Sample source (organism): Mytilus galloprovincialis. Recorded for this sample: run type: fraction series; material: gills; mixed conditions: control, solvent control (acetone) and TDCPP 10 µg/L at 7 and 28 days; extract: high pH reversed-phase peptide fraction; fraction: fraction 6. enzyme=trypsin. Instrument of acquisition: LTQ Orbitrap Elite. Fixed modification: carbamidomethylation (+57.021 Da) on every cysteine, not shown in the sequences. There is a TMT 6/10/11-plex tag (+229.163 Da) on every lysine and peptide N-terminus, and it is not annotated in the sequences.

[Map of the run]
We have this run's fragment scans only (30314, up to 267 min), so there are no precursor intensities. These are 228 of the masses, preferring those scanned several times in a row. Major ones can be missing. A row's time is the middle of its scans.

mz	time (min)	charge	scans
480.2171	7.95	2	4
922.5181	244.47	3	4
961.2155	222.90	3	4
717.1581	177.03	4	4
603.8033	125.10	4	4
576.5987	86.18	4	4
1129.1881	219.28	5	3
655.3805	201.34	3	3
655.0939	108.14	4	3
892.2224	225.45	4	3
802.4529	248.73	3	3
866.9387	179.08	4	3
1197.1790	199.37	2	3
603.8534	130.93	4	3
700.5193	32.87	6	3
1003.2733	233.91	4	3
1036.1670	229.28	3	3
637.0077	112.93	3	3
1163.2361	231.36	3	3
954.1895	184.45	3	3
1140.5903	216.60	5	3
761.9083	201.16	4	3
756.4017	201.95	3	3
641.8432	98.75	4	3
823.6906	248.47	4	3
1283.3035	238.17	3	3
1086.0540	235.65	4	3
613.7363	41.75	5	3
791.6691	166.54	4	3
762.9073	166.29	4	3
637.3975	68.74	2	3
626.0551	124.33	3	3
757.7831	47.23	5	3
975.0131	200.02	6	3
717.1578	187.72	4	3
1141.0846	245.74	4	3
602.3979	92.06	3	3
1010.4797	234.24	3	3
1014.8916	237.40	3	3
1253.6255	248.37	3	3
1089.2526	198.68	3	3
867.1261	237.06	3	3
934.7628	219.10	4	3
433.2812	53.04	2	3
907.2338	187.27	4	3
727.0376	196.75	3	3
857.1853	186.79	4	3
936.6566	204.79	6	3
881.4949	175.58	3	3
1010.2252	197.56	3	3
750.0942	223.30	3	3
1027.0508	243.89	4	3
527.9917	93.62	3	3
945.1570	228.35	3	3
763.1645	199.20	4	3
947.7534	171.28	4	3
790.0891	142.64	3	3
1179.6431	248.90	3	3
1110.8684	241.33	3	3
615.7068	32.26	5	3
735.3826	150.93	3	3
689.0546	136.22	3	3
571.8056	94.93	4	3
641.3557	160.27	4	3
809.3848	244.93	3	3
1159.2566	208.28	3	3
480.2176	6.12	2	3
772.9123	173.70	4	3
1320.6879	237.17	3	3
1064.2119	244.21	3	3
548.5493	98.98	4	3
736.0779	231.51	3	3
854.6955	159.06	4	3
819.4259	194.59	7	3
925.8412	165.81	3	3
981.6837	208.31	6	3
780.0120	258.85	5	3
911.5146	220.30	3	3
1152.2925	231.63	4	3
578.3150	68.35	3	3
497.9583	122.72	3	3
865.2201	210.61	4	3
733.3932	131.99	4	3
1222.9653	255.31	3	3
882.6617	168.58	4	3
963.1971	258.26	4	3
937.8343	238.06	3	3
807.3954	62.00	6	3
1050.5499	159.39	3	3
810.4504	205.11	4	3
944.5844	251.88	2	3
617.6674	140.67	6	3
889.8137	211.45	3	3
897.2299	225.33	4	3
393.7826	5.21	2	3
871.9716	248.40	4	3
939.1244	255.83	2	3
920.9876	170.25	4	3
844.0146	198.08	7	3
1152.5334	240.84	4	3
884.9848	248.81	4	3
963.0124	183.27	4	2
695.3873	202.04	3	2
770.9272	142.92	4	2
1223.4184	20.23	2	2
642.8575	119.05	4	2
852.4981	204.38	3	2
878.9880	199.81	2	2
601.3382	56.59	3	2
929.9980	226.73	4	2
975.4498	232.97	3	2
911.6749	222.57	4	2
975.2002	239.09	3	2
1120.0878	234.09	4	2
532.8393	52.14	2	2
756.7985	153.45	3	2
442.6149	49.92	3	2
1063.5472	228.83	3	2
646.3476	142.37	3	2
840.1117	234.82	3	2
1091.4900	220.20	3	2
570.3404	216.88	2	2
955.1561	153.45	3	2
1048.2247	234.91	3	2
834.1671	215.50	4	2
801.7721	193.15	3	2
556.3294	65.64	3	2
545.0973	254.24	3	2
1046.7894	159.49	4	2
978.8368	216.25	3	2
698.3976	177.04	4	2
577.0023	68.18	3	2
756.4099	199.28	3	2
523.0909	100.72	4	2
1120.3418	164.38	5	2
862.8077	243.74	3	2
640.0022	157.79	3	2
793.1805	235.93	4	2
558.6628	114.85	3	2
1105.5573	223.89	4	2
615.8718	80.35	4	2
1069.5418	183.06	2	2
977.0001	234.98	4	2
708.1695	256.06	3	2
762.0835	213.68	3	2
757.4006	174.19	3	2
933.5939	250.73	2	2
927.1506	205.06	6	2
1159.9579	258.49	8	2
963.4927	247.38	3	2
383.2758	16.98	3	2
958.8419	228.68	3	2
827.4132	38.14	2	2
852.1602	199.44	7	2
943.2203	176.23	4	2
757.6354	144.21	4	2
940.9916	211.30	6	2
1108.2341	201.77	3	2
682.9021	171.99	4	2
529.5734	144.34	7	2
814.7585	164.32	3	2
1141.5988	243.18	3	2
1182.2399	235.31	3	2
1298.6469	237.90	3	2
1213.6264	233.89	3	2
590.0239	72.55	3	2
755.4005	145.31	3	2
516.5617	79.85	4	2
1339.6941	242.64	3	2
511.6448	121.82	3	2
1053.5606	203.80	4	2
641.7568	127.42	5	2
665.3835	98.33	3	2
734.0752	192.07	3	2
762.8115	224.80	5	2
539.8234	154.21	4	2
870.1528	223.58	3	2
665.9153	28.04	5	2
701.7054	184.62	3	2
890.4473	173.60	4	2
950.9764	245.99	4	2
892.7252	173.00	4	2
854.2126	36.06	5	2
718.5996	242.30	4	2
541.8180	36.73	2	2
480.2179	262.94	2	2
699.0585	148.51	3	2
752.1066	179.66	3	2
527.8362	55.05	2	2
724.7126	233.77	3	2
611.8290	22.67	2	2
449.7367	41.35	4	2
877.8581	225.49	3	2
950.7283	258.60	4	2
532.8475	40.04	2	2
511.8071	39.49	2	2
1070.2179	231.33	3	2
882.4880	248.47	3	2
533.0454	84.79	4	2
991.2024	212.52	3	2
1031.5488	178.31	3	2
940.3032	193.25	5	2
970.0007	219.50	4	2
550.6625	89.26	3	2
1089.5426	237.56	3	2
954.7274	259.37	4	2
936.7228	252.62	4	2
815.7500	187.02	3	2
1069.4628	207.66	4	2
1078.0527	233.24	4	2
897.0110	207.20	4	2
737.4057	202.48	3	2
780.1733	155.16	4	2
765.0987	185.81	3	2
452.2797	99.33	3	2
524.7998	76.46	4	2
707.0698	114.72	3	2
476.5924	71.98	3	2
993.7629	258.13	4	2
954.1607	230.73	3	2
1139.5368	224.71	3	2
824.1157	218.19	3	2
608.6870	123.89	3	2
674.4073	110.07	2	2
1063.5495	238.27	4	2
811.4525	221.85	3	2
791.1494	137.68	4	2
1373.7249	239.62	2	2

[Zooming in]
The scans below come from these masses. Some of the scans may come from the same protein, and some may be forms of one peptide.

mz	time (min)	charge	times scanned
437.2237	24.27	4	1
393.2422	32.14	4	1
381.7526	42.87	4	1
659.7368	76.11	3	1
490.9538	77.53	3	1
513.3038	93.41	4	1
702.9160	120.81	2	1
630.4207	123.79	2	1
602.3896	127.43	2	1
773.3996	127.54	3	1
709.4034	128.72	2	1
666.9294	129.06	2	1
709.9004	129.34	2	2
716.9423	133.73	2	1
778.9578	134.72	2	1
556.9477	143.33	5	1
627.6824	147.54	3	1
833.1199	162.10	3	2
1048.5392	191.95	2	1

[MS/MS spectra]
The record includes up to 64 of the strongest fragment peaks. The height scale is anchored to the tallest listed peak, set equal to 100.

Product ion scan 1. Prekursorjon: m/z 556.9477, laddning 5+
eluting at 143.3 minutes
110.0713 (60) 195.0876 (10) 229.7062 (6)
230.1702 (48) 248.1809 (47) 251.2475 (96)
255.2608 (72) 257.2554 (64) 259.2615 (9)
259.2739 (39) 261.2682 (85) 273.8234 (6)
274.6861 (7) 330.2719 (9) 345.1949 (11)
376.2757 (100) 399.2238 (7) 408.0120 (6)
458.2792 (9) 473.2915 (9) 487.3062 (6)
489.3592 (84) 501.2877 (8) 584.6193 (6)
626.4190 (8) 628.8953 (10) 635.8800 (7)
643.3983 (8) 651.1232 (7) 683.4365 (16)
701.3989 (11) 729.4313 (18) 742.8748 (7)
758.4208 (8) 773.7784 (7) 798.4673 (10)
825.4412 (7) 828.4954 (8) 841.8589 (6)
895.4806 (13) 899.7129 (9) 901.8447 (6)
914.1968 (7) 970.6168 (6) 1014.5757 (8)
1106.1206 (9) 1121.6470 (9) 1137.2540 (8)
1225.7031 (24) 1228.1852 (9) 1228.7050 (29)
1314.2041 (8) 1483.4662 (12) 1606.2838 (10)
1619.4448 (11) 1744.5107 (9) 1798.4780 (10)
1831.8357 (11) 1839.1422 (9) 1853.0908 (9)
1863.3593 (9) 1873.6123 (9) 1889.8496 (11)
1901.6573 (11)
Sequence: DLKLENLLLDKDGHIK
Conf.: very high
Protein: RAC serine/threonine-protein kinase (MGAL_10B008663, A0A8B6CMV6)
Ion assignments:
376.2757	y_1+
489.3592	y_2+
626.4190	y_3+
683.4365	y_4+
798.4673	y_5+
635.8800	y_7++
1853.0908	y_12+
345.1949	b_1+
458.2792	b_2+
701.3989	int LDKD
110.0713	imm. H
230.1702	whole tag

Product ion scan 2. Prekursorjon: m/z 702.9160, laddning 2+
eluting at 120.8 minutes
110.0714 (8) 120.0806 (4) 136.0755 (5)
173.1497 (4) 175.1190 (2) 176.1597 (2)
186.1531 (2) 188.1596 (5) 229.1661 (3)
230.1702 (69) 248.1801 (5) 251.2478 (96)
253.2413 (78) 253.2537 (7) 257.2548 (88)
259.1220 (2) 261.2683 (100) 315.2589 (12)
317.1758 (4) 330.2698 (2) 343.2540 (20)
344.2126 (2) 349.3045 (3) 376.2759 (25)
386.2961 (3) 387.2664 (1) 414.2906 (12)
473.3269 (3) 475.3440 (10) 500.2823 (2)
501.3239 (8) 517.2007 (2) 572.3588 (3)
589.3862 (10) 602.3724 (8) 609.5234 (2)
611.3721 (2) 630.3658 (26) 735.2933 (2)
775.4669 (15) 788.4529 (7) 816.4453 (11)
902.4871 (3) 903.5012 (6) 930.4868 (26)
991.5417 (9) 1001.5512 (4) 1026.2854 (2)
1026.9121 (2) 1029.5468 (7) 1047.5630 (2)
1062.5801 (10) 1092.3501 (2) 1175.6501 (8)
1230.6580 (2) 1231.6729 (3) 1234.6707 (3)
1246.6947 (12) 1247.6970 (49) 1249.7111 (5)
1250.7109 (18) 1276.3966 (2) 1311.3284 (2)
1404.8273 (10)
Sequence: LASEWNVK
Conf.: very high
Protein: Ras homolog enriched in brain (MGAL_10B022496, A0A8B6BFI8)
Ion assignments:
376.2759	y_1+
475.3440	y_2+
589.3862	y_3+
775.4669	y_4+
991.5417	y_6+
1062.5801	y_7+
343.2540	b_1+
414.2906	b_2+
501.3239	b_3+
630.3658	b_4+
816.4453	b_5+
930.4868	b_6+
1029.5468	b_7+
572.3588	y_3-NH3+
315.2589	a_1+
386.2961	a_2+
473.3269	a_3+
602.3724	a_4+
788.4529	a_5+
902.4871	a_6+
1404.8273	parent+
517.2007	int SEWN
230.1702	whole tag

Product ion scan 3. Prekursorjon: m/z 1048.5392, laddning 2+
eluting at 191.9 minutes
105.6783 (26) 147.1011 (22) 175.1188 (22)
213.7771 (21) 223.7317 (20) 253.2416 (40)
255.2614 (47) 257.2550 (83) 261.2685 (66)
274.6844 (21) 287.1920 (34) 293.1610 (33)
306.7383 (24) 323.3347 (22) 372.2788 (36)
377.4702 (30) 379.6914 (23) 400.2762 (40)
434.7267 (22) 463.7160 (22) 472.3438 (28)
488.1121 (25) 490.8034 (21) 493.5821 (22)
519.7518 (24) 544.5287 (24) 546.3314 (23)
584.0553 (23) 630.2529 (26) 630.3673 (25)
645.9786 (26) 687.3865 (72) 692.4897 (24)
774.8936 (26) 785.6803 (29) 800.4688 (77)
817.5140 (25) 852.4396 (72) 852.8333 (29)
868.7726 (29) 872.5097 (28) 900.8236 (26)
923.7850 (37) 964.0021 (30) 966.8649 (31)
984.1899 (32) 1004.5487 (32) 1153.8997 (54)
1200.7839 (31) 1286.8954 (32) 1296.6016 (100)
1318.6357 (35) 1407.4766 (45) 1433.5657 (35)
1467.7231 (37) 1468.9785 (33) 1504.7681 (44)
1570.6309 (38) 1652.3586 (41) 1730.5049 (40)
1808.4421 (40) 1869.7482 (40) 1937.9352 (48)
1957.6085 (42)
Sequence: GITEGLPTMDNAITMFR
Conf.: high
Protein: Uncharacterized protein (MGAL_10B013248, A0A8B6HHL6)
Ion assignments:
175.1188	y_1+
852.4396	y_7+
1296.6016	y_11+
287.1920	b_1+
400.2762	b_2+
630.3673	b_4+
687.3865	b_5+
800.4688	b_6+
372.2788	a_2+
630.2529	int PTMDNA

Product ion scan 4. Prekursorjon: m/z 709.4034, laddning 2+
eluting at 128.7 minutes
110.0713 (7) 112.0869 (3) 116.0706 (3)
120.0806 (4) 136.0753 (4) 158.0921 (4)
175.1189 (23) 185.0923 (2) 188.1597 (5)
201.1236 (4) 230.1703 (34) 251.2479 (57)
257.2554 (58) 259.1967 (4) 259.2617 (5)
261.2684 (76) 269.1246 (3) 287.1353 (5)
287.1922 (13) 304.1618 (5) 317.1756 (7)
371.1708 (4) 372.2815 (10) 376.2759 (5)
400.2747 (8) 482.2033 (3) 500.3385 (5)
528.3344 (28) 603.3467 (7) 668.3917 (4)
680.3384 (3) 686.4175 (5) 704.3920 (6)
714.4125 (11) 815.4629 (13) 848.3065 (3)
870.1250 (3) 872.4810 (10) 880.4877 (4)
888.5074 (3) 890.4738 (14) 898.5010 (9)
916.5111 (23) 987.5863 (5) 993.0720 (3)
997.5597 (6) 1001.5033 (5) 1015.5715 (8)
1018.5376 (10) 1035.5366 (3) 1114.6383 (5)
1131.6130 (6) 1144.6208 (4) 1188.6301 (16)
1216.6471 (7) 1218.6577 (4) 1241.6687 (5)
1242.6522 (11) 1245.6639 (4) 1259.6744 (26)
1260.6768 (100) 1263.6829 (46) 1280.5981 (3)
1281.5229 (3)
Sequence: GLQWTTVVER
Conf.: very high
Protein: RAC serine/threonine-protein kinase (MGAL_10B008663, A0A8B6CMV6)
Ion assignments:
175.1189	y_1+
304.1618	y_2+
603.3467	y_5+
704.3920	y_6+
890.4738	y_7+
1018.5376	y_8+
1131.6130	y_9+
287.1922	b_1+
400.2747	b_2+
528.3344	b_3+
714.4125	b_4+
815.4629	b_5+
916.5111	b_6+
1015.5715	b_7+
1114.6383	b_8+
158.0921	y_1-NH3+
287.1353	y_2-NH3+
1001.5033	y_8-NH3+
898.5010	b_6-H2O+
997.5597	b_7-H2O+
259.1967	a_1+
372.2815	a_2+
500.3385	a_3+
686.4175	a_4+
987.5863	a_7+
112.0869	imm. R-NH3
230.1703	whole tag

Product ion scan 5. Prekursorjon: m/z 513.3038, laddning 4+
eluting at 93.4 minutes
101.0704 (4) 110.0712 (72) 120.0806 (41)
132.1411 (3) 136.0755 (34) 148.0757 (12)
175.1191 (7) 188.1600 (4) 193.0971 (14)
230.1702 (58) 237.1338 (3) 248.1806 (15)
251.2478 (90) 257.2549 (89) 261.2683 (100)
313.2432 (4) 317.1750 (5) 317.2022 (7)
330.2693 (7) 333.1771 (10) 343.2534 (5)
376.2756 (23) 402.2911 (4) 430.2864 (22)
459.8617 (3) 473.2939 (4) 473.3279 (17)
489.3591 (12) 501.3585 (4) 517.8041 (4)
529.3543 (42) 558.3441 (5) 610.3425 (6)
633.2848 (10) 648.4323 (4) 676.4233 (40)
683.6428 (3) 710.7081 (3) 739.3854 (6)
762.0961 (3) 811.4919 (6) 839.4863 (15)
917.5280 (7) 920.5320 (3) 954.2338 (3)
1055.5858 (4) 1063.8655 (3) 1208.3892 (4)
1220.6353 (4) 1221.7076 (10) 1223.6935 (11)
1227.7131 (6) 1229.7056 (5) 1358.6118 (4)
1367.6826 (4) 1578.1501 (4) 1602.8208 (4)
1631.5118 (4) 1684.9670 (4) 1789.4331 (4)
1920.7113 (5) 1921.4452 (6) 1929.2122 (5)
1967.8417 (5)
Sequence: SLVFYHEDKPK
Conf.: very high
Protein: Dedicator of cytokinesis protein 1 (MGAL_10B048457, A0A8B6GAC5)
Ion assignments:
376.2756	y_1+
473.3279	y_2+
317.2022	b_1+
430.2864	b_2+
529.3543	b_3+
676.4233	b_4+
839.4863	b_5+
402.2911	a_2+
501.3585	a_3+
648.4323	a_4+
811.4919	a_5+
110.0712	imm. H
120.0806	imm. F
136.0755	imm. Y
230.1702	whole tag

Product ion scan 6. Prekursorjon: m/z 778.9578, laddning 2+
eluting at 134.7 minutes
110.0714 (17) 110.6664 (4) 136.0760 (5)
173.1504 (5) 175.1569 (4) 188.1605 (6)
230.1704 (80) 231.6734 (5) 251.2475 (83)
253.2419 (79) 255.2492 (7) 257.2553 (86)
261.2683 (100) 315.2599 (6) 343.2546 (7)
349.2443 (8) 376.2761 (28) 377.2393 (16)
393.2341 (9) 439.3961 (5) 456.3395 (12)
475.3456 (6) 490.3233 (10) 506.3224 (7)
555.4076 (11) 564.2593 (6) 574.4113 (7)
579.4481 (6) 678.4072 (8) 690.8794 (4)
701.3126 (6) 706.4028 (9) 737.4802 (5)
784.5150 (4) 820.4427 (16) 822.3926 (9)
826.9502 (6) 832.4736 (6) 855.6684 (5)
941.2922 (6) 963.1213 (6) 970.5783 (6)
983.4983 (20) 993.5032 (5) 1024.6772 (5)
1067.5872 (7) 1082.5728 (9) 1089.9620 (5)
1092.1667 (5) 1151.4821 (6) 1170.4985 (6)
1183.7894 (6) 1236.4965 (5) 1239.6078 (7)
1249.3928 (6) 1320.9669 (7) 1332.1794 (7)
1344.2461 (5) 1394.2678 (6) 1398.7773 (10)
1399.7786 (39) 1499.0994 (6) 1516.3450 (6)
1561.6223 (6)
Sequence: FISENYVVK
Conf.: very high
Protein: Dedicator of cytokinesis protein 1 (MGAL_10B048457, A0A8B6GAC5)
Ion assignments:
376.2761	y_1+
475.3456	y_2+
574.4113	y_3+
737.4802	y_4+
1067.5872	y_7+
377.2393	b_1+
490.3233	b_2+
706.4028	b_4+
820.4427	b_5+
983.4983	b_6+
1082.5728	b_7+
349.2443	a_1+
678.4072	a_4+
136.0760	imm. Y
230.1704	whole tag

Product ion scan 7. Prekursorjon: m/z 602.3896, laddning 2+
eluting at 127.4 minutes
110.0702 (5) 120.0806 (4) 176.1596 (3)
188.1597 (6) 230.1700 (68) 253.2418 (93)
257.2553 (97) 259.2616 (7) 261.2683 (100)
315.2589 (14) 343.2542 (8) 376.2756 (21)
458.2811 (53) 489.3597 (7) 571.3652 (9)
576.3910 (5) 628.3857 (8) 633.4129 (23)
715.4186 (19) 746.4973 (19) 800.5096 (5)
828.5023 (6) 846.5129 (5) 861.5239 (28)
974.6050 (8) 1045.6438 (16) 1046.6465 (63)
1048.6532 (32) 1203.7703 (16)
Sequence: IDIGSIK
Conf.: high
Protein: Large ribosomal subunit protein eL6 (MGAL_10B089532, A0A8B6EI40)
Ion assignments:
376.2756	y_1+
489.3597	y_2+
576.3910	y_3+
633.4129	y_4+
746.4973	y_5+
861.5239	y_6+
343.2542	b_1+
458.2811	b_2+
571.3652	b_3+
628.3857	b_4+
715.4186	b_5+
828.5023	b_6+
315.2589	a_1+
800.5096	a_6+
1203.7703	parent+
230.1700	whole tag

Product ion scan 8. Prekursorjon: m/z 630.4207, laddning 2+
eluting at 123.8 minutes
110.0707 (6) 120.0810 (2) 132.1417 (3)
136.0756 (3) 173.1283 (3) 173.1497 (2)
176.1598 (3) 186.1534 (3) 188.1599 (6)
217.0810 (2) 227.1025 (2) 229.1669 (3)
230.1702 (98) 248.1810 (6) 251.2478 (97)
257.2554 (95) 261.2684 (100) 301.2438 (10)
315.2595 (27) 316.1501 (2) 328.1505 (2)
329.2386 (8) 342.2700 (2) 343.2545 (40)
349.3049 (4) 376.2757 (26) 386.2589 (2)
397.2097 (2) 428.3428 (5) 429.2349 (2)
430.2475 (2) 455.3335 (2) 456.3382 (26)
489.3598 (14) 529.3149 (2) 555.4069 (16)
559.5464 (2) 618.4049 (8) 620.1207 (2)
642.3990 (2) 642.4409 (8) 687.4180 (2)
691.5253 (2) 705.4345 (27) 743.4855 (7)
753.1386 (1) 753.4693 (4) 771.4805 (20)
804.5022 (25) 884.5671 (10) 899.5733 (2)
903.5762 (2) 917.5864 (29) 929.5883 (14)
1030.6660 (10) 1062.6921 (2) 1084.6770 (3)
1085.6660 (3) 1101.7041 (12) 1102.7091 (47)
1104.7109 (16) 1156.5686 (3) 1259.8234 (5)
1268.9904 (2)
Sequence: IIVSEIK
Conf.: very high
Protein: Uncharacterized protein (MGAL_10B013248, A0A8B6HHL6)
Ion assignments:
376.2757	y_1+
489.3598	y_2+
618.4049	y_3+
705.4345	y_4+
804.5022	y_5+
917.5864	y_6+
343.2545	b_1+
456.3382	b_2+
555.4069	b_3+
642.4409	b_4+
771.4805	b_5+
884.5671	b_6+
687.4180	y_4-H2O+
899.5733	y_6-H2O+
753.4693	b_5-H2O+
315.2595	a_1+
428.3428	a_2+
743.4855	a_5+
316.1501	int VSE
429.2349	int IVSE
230.1702	whole tag

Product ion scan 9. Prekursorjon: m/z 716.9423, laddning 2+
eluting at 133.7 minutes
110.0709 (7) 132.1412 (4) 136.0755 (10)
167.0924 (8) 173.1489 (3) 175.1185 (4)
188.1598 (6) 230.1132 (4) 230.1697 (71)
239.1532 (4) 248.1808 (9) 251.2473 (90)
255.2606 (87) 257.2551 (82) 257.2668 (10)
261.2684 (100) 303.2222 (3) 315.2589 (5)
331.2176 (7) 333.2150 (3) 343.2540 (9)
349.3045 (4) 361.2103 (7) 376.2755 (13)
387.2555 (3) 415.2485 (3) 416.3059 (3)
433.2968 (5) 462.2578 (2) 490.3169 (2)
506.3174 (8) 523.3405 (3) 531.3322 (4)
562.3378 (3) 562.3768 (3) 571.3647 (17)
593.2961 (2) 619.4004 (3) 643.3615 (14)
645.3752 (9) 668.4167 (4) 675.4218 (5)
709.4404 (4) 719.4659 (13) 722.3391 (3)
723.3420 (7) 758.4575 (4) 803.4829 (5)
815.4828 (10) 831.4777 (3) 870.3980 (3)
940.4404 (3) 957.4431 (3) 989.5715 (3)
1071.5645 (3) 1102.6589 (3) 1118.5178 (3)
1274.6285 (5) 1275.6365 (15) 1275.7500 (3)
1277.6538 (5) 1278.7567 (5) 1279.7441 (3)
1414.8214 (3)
Sequence: TISNILEGK
Conf.: high
Protein: Lipid droplet-regulating VLDL assembly factor AUP1 (MGAL_10B022963, A0A8B6EU53)
Ion assignments:
376.2755	y_1+
433.2968	y_2+
562.3378	y_3+
675.4218	y_4+
989.5715	y_7+
1102.6589	y_8+
331.2176	b_1+
531.3322	b_3+
645.3752	b_4+
758.4575	b_5+
303.2222	a_1+
416.3059	a_2+
230.1697	whole tag
Likely interfering peptide: MTMEFSKV, charge 2, m/z 715.89; its peaks: b_2+ 462.2578, y_3+ 562.3768, b_3+ 593.2961, y_4+ 709.4404, b_4+ 722.3391

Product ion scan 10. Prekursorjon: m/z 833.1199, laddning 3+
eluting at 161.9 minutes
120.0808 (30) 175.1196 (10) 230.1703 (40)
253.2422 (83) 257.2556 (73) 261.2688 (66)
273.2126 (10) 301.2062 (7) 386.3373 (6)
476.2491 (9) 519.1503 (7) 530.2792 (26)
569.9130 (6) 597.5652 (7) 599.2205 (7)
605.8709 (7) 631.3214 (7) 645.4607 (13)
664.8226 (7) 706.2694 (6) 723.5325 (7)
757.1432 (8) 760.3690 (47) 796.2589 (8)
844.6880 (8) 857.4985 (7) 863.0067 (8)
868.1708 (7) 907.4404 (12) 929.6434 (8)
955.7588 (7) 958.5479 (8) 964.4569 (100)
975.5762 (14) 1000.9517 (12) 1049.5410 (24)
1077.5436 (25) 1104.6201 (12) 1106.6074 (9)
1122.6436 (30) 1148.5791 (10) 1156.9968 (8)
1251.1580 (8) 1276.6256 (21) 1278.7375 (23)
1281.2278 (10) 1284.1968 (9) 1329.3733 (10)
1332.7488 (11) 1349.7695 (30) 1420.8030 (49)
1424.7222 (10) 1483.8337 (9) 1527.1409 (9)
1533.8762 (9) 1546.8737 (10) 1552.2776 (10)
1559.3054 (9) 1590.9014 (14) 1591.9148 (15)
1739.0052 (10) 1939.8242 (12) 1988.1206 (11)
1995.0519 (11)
Sequence: ANDTEFGLAAGVFTNDLKR
Conf.: very high
Protein: Aldehyde dehydrogenase family 9 member A1 (MGAL_10B043331, A0A8B6HMG6)
Ion assignments:
175.1196	y_1+
645.4607	y_3+
975.5762	y_6+
1122.6436	y_7+
1278.7375	y_9+
1349.7695	y_10+
1420.8030	y_11+
1533.8762	y_12+
1590.9014	y_13+
301.2062	b_1+
530.2792	b_3+
631.3214	b_4+
760.3690	b_5+
907.4404	b_6+
964.4569	b_7+
1077.5436	b_8+
1148.5791	b_9+
1276.6256	b_11+
857.4985	y_5-NH3+
958.5479	y_6-NH3+
1104.6201	y_7-H2O+
1332.7488	y_10-NH3+
273.2126	a_1+
1049.5410	a_8+
120.0808	imm. F
230.1703	whole tag
1591.9148	y_13+ M+1

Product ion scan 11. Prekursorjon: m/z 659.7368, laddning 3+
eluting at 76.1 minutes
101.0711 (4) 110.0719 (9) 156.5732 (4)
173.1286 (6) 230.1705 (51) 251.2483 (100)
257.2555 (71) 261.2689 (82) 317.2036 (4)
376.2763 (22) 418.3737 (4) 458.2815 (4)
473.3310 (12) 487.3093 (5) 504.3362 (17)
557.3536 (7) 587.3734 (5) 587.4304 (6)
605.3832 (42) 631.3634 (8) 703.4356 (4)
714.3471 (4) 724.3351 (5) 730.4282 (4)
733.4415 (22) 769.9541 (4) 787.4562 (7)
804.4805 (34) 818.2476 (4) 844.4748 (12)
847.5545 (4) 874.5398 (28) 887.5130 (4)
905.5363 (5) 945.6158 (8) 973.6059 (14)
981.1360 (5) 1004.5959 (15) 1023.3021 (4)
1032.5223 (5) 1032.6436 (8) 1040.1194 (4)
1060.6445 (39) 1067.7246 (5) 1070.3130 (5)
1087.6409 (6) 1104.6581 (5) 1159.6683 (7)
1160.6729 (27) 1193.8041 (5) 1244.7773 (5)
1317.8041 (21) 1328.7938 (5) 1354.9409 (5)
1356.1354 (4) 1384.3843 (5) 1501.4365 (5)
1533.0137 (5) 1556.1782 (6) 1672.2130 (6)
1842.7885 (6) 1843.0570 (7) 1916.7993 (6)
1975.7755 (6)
Sequence: KSAEVSIAQTQK
Conf.: very high
Protein: Dynein regulatory complex protein 9 (MGAL_10B002165, A0A8B6BYY8)
Ion assignments:
376.2763	y_1+
504.3362	y_2+
605.3832	y_3+
733.4415	y_4+
804.4805	y_5+
1004.5959	y_7+
587.4304	b_1+
874.5398	b_4+
973.6059	b_5+
487.3093	b_5++
1060.6445	b_6+
587.3734	b_7++
787.4562	y_5-NH3+
945.6158	a_5+
1032.6436	a_6+
101.0711	imm. Q
230.1705	whole tag

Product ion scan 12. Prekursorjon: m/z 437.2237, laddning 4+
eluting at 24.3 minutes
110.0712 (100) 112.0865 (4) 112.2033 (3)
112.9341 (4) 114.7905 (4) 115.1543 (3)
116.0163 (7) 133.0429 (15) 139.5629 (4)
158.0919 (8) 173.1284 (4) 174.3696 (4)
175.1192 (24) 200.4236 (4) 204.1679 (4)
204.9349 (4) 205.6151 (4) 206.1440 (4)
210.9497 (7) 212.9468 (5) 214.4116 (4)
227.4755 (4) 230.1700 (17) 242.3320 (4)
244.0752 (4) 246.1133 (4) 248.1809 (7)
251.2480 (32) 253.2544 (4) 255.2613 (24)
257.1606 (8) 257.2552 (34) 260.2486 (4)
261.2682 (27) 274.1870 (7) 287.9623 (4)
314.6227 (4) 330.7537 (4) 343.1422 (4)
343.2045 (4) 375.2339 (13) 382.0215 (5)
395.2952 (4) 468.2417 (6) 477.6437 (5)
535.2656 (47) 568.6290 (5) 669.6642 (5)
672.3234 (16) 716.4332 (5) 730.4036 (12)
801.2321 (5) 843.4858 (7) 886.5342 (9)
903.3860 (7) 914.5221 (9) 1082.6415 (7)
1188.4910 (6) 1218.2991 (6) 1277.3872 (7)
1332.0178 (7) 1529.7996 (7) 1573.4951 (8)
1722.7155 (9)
Sequence: RNETIACHCTVR
Conf.: very high
Protein: Large subunit ribosomal protein L11e (MGAL_10B041348, A0A8B6DFD0)
Ion assignments:
175.1192	y_1+
274.1870	y_2+
375.2339	y_3+
535.2656	y_4+
672.3234	y_5+
903.3860	y_7+
730.4036	b_4+
843.4858	b_5+
914.5221	b_6+
158.0919	y_1-NH3+
257.1606	y_2-NH3+
886.5342	a_6+
110.0712	imm. H
112.0865	imm. R-NH3
133.0429	imm. C(cam)
230.1700	whole tag

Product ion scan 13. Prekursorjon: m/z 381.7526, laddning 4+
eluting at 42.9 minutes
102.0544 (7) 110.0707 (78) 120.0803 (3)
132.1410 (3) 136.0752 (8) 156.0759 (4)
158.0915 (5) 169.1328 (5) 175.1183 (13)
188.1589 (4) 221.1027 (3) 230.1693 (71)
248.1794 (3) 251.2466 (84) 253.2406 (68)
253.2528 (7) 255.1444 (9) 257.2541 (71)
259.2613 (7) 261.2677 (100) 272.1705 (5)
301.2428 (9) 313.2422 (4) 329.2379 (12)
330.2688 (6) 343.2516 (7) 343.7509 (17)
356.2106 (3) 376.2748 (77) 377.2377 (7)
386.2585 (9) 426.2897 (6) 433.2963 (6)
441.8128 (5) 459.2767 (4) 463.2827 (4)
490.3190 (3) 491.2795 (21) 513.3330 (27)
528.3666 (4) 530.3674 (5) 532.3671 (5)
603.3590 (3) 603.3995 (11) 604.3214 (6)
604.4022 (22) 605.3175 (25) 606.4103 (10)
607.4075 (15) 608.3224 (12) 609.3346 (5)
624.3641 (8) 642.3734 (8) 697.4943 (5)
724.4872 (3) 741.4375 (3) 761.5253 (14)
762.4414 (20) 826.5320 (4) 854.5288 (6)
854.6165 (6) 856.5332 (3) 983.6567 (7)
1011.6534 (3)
Sequence: VKPVEHK
Conf.: very high
Protein: B box-type domain-containing protein (MGAL_10B017270, A0A8B6FBB6)
Ion assignments:
376.2748	y_1+
513.3330	y_2+
642.3734	y_3+
741.4375	y_4+
329.2379	b_1+
343.7509	b_2++
441.8128	b_4++
1011.6534	b_5+
624.3641	y_3-H2O+
433.2963	b_4-NH3++
301.2428	a_1+
983.6567	a_5+
102.0544	imm. E
110.0707	imm. H
230.1693	whole tag

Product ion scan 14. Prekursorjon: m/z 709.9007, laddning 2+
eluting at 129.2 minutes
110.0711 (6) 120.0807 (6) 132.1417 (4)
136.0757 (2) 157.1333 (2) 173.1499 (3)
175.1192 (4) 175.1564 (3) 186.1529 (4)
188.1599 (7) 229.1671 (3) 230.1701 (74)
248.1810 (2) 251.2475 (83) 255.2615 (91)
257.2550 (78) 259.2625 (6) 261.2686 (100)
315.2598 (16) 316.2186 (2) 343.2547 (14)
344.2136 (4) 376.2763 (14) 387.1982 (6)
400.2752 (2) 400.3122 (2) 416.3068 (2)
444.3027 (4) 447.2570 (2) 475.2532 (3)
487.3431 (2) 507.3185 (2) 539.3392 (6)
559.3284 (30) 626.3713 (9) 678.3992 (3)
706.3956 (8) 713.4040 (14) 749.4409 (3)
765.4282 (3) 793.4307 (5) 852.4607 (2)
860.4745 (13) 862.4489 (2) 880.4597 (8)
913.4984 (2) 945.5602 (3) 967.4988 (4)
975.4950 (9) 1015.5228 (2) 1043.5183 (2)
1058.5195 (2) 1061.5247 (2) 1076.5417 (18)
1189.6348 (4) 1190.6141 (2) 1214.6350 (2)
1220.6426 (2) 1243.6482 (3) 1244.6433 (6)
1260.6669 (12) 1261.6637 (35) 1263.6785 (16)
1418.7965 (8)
Sequence: ITDFSSYK
Conf.: very high
Protein: DOMON domain-containing protein (MGAL_10B072194, A0A8B6E7W6)
Ion assignments:
376.2763	y_1+
539.3392	y_2+
626.3713	y_3+
713.4040	y_4+
860.4745	y_5+
975.4950	y_6+
1076.5417	y_7+
343.2547	b_1+
444.3027	b_2+
559.3284	b_3+
706.3956	b_4+
793.4307	b_5+
880.4597	b_6+
1043.5183	b_7+
862.4489	b_6-H2O+
315.2598	a_1+
416.3068	a_2+
678.3992	a_4+
852.4607	a_6+
1418.7965	parent+
120.0807	imm. F
136.0757	imm. Y
230.1701	whole tag

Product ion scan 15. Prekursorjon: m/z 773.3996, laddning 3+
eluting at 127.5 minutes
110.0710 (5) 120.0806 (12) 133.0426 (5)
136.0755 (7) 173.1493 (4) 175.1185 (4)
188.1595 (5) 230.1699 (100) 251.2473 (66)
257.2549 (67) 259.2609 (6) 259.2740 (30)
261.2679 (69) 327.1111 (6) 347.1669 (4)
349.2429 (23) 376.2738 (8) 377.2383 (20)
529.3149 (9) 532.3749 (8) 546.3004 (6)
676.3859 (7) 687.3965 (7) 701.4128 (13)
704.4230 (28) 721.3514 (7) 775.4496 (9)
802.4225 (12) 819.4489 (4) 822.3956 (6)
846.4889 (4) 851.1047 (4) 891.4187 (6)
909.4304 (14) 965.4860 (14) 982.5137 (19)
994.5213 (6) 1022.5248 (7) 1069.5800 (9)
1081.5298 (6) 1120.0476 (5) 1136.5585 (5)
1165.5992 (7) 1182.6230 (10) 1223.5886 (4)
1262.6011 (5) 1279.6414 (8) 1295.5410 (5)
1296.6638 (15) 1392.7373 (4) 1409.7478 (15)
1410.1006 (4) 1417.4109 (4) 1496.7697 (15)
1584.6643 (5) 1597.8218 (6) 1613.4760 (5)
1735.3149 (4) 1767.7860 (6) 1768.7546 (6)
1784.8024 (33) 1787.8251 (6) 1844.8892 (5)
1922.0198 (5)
Sequence: FPSCTSLNSIYDGDRK
Conf.: very high
Protein: Uncharacterized protein (MGAL_10B013248, A0A8B6HHL6)
Ion assignments:
376.2738	y_1+
532.3749	y_2+
704.4230	y_4+
819.4489	y_5+
982.5137	y_6+
1182.6230	y_8+
1296.6638	y_9+
1409.7478	y_10+
1496.7697	y_11+
1597.8218	y_12+
1844.8892	y_14+
377.2383	b_1+
721.3514	b_4+
822.3956	b_5+
909.4304	b_6+
1022.5248	b_7+
1136.5585	b_8+
1223.5886	b_9+
687.3965	y_4-NH3+
802.4225	y_5-NH3+
965.4860	y_6-NH3+
1165.5992	y_8-NH3+
1279.6414	y_9-NH3+
1392.7373	y_10-NH3+
891.4187	b_6-H2O+
349.2429	a_1+
994.5213	a_7+
120.0806	imm. F
133.0426	imm. C(cam)
136.0755	imm. Y
230.1699	whole tag
Likely interfering peptide: ALDFVAPGNGK, charge 2, m/z 773.95; its peaks: b_3+ 529.3149, b_4+ 676.3859, y_5+ 701.4128, b_5+ 775.4496, b_6+ 846.4889

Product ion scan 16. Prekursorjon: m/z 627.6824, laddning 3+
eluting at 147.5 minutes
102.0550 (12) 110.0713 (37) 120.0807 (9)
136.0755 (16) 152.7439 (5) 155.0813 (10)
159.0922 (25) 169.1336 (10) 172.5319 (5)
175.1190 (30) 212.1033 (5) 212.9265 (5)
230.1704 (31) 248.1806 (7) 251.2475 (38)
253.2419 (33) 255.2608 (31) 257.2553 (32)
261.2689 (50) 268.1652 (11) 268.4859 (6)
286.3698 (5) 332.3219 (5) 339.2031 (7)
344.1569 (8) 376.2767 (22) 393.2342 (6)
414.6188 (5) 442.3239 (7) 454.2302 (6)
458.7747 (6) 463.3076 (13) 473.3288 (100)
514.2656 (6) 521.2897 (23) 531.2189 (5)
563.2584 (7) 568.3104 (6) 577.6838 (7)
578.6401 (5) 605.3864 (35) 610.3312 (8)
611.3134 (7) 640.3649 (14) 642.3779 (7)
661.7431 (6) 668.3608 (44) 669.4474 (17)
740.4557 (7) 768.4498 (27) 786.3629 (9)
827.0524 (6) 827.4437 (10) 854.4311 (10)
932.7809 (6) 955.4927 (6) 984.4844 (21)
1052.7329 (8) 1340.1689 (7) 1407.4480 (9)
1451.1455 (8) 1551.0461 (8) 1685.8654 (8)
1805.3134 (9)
Sequence: YQFWETQPVPK
Conf.: very high
Protein: glycylpeptide N-tetradecanoyltransferase (MGAL_10B023988, A0A8B6H4W7)
Ion assignments:
376.2767	y_1+
473.3288	y_2+
669.4474	y_4+
393.2342	b_1+
521.2897	b_2+
668.3608	b_3+
854.4311	b_4+
640.3649	a_3+
102.0550	imm. E
120.0807	imm. F
136.0755	imm. Y
159.0922	imm. W
230.1704	whole tag

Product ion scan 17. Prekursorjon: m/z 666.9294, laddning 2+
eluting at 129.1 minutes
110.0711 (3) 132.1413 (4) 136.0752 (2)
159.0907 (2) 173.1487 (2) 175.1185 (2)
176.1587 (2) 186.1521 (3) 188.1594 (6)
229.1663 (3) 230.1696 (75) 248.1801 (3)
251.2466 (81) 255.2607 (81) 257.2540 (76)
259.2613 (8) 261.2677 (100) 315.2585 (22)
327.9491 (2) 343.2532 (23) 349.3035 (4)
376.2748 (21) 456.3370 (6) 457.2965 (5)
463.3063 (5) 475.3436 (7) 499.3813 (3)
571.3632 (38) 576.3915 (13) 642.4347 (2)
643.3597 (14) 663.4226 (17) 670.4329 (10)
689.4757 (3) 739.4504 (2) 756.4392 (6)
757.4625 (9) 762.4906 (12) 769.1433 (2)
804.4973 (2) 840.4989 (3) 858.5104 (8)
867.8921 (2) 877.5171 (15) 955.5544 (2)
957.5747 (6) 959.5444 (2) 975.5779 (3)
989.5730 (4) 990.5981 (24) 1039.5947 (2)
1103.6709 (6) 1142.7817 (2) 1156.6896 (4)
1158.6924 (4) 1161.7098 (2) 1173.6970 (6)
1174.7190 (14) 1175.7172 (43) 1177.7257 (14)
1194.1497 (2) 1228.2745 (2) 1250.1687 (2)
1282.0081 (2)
Sequence: ILDVSTVK
Conf.: very high
Protein: Oligoribonuclease (MGAL_10B022539, A0A8B6H775)
Ion assignments:
376.2748	y_1+
475.3436	y_2+
576.3915	y_3+
663.4226	y_4+
762.4906	y_5+
877.5171	y_6+
990.5981	y_7+
343.2532	b_1+
456.3370	b_2+
571.3632	b_3+
670.4329	b_4+
757.4625	b_5+
858.5104	b_6+
957.5747	b_7+
739.4504	b_5-H2O+
840.4989	b_6-H2O+
315.2585	a_1+
642.4347	a_4+
230.1696	whole tag

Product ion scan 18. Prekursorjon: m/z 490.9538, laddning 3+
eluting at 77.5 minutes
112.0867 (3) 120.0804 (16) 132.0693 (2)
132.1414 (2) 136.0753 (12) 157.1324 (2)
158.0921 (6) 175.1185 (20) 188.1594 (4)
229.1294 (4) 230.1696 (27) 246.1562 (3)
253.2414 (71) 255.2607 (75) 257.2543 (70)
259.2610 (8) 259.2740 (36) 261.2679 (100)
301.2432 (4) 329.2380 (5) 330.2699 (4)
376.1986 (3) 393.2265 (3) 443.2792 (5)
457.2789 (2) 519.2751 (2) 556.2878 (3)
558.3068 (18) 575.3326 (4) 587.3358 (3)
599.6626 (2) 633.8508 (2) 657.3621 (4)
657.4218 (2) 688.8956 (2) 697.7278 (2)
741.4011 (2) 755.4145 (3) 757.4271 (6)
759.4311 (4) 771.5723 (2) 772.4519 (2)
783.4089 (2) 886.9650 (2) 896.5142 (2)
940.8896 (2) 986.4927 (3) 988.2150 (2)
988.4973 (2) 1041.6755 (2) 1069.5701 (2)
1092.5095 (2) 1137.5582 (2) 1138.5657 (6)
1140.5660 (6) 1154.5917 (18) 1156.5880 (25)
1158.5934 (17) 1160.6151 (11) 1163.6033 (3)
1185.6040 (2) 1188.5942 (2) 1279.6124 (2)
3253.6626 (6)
Sequence: VNDKYFAR
Conf.: very high
Protein: Large ribosomal subunit protein eL6 (MGAL_10B089532, A0A8B6EI40)
Ion assignments:
175.1185	y_1+
246.1562	y_2+
393.2265	y_3+
556.2878	y_4+
457.2789	y_5++
329.2380	b_1+
443.2792	b_2+
558.3068	b_3+
158.0921	y_1-NH3+
229.1294	y_2-NH3+
376.1986	y_3-NH3+
896.5142	y_5-NH3+
301.2432	a_1+
112.0867	imm. R-NH3
120.0804	imm. F
136.0753	imm. Y
230.1696	whole tag

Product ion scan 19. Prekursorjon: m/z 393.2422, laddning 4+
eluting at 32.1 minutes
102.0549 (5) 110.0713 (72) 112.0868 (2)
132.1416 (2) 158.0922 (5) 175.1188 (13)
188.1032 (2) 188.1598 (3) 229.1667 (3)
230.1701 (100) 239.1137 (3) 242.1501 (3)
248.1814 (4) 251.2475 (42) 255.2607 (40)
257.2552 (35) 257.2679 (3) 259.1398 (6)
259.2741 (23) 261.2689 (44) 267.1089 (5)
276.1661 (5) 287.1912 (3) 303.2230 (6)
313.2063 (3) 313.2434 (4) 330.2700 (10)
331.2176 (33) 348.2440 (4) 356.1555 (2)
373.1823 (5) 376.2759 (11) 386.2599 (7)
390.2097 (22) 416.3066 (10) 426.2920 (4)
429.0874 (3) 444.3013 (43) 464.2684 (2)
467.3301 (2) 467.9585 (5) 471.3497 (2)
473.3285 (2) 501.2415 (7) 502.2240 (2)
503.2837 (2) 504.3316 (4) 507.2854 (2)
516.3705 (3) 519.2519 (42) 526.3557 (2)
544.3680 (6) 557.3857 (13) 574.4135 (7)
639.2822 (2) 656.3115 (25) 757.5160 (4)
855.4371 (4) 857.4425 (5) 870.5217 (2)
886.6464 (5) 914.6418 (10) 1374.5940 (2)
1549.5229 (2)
Sequence: TIIKHENTR
Conf.: very high
Protein: Prostaglandin reductase 1 (MGAL_10B012556, A0A8B6D491)
Ion assignments:
175.1188	y_1+
276.1661	y_2+
390.2097	y_3+
519.2519	y_4+
656.3115	y_5+
507.2854	y_6++
331.2176	b_1+
444.3013	b_2+
557.3857	b_3+
914.6418	b_4+
526.3557	b_5++
158.0922	y_1-NH3+
259.1398	y_2-NH3+
373.1823	y_3-NH3+
501.2415	y_4-H2O+
502.2240	y_4-NH3+
639.2822	y_5-NH3+
426.2920	b_2-H2O+
303.2230	a_1+
416.3066	a_2+
886.6464	a_4+
239.1137	int HE-CO
267.1089	int HE
471.3497	int IK
102.0549	imm. E
110.0713	imm. H
112.0868	imm. R-NH3
230.1701	whole tag

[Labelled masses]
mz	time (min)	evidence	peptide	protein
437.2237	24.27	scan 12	RNETIACHCTVR	Large subunit ribosomal protein L11e (A0A8B6DFD0)
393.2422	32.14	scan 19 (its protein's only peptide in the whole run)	TIIKHENTR	Prostaglandin reductase 1 (A0A8B6D491) (rests on one peptide)
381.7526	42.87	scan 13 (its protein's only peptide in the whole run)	VKPVEHK	B box-type domain-containing protein (A0A8B6FBB6) (rests on one peptide)
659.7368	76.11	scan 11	KSAEVSIAQTQK	Dynein regulatory complex protein 9 (A0A8B6BYY8)
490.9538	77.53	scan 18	VNDKYFAR	Large ribosomal subunit protein eL6 (A0A8B6EI40)
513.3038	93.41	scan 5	SLVFYHEDKPK	Dedicator of cytokinesis protein 1 (A0A8B6GAC5)
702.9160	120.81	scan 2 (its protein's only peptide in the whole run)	LASEWNVK	Ras homolog enriched in brain (A0A8B6BFI8) (rests on one peptide)
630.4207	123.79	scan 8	IIVSEIK	Uncharacterized protein (A0A8B6HHL6)
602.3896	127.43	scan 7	IDIGSIK	Large ribosomal subunit protein eL6 (A0A8B6EI40)
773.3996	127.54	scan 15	FPSCTSLNSIYDGDRK	Uncharacterized protein (A0A8B6HHL6)
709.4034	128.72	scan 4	GLQWTTVVER	RAC serine/threonine-protein kinase (A0A8B6CMV6)
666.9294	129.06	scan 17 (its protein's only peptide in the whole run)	ILDVSTVK	Oligoribonuclease (A0A8B6H775) (rests on one peptide)
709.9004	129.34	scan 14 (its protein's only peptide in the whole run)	ITDFSSYK	DOMON domain-containing protein (A0A8B6E7W6) (rests on one peptide)
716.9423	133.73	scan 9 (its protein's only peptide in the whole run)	TISNILEGK	Lipid droplet-regulating VLDL assembly factor AUP1 (A0A8B6EU53) (rests on one peptide)
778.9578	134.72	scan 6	FISENYVVK	Dedicator of cytokinesis protein 1 (A0A8B6GAC5)
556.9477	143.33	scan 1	DLKLENLLLDKDGHIK	RAC serine/threonine-protein kinase (A0A8B6CMV6)
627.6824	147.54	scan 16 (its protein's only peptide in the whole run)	YQFWETQPVPK	glycylpeptide N-tetradecanoyltransferase (A0A8B6H4W7) (rests on one peptide)
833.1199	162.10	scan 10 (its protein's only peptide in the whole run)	ANDTEFGLAAGVFTNDLKR	Aldehyde dehydrogenase family 9 member A1 (A0A8B6HMG6) (rests on one peptide)
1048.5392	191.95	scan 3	GITEGLPTMDNAITMFR	Uncharacterized protein (A0A8B6HHL6)

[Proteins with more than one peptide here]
- Scans 1 and 4: 2 peptides of RAC serine/threonine-protein kinase (MGAL_10B008663, A0A8B6CMV6). These scans cover residues 79-88 and 260-275 of its 309 residues.
- Scans 3, 8 and 15: 3 peptides of Uncharacterized protein (MGAL_10B013248, A0A8B6HHL6). These scans cover residues 152-168, 298-313 and 494-500 of its 659 residues.
- Scans 5 and 6: 2 peptides of Dedicator of cytokinesis protein 1 (MGAL_10B048457, A0A8B6GAC5). These scans cover residues 260-268 and 486-496 of its 909 residues.
- Scans 7 and 18: 2 peptides of Large ribosomal subunit protein eL6 (MGAL_10B089532, A0A8B6EI40). These scans cover residues 126-132 and 137-144 of its 216 residues.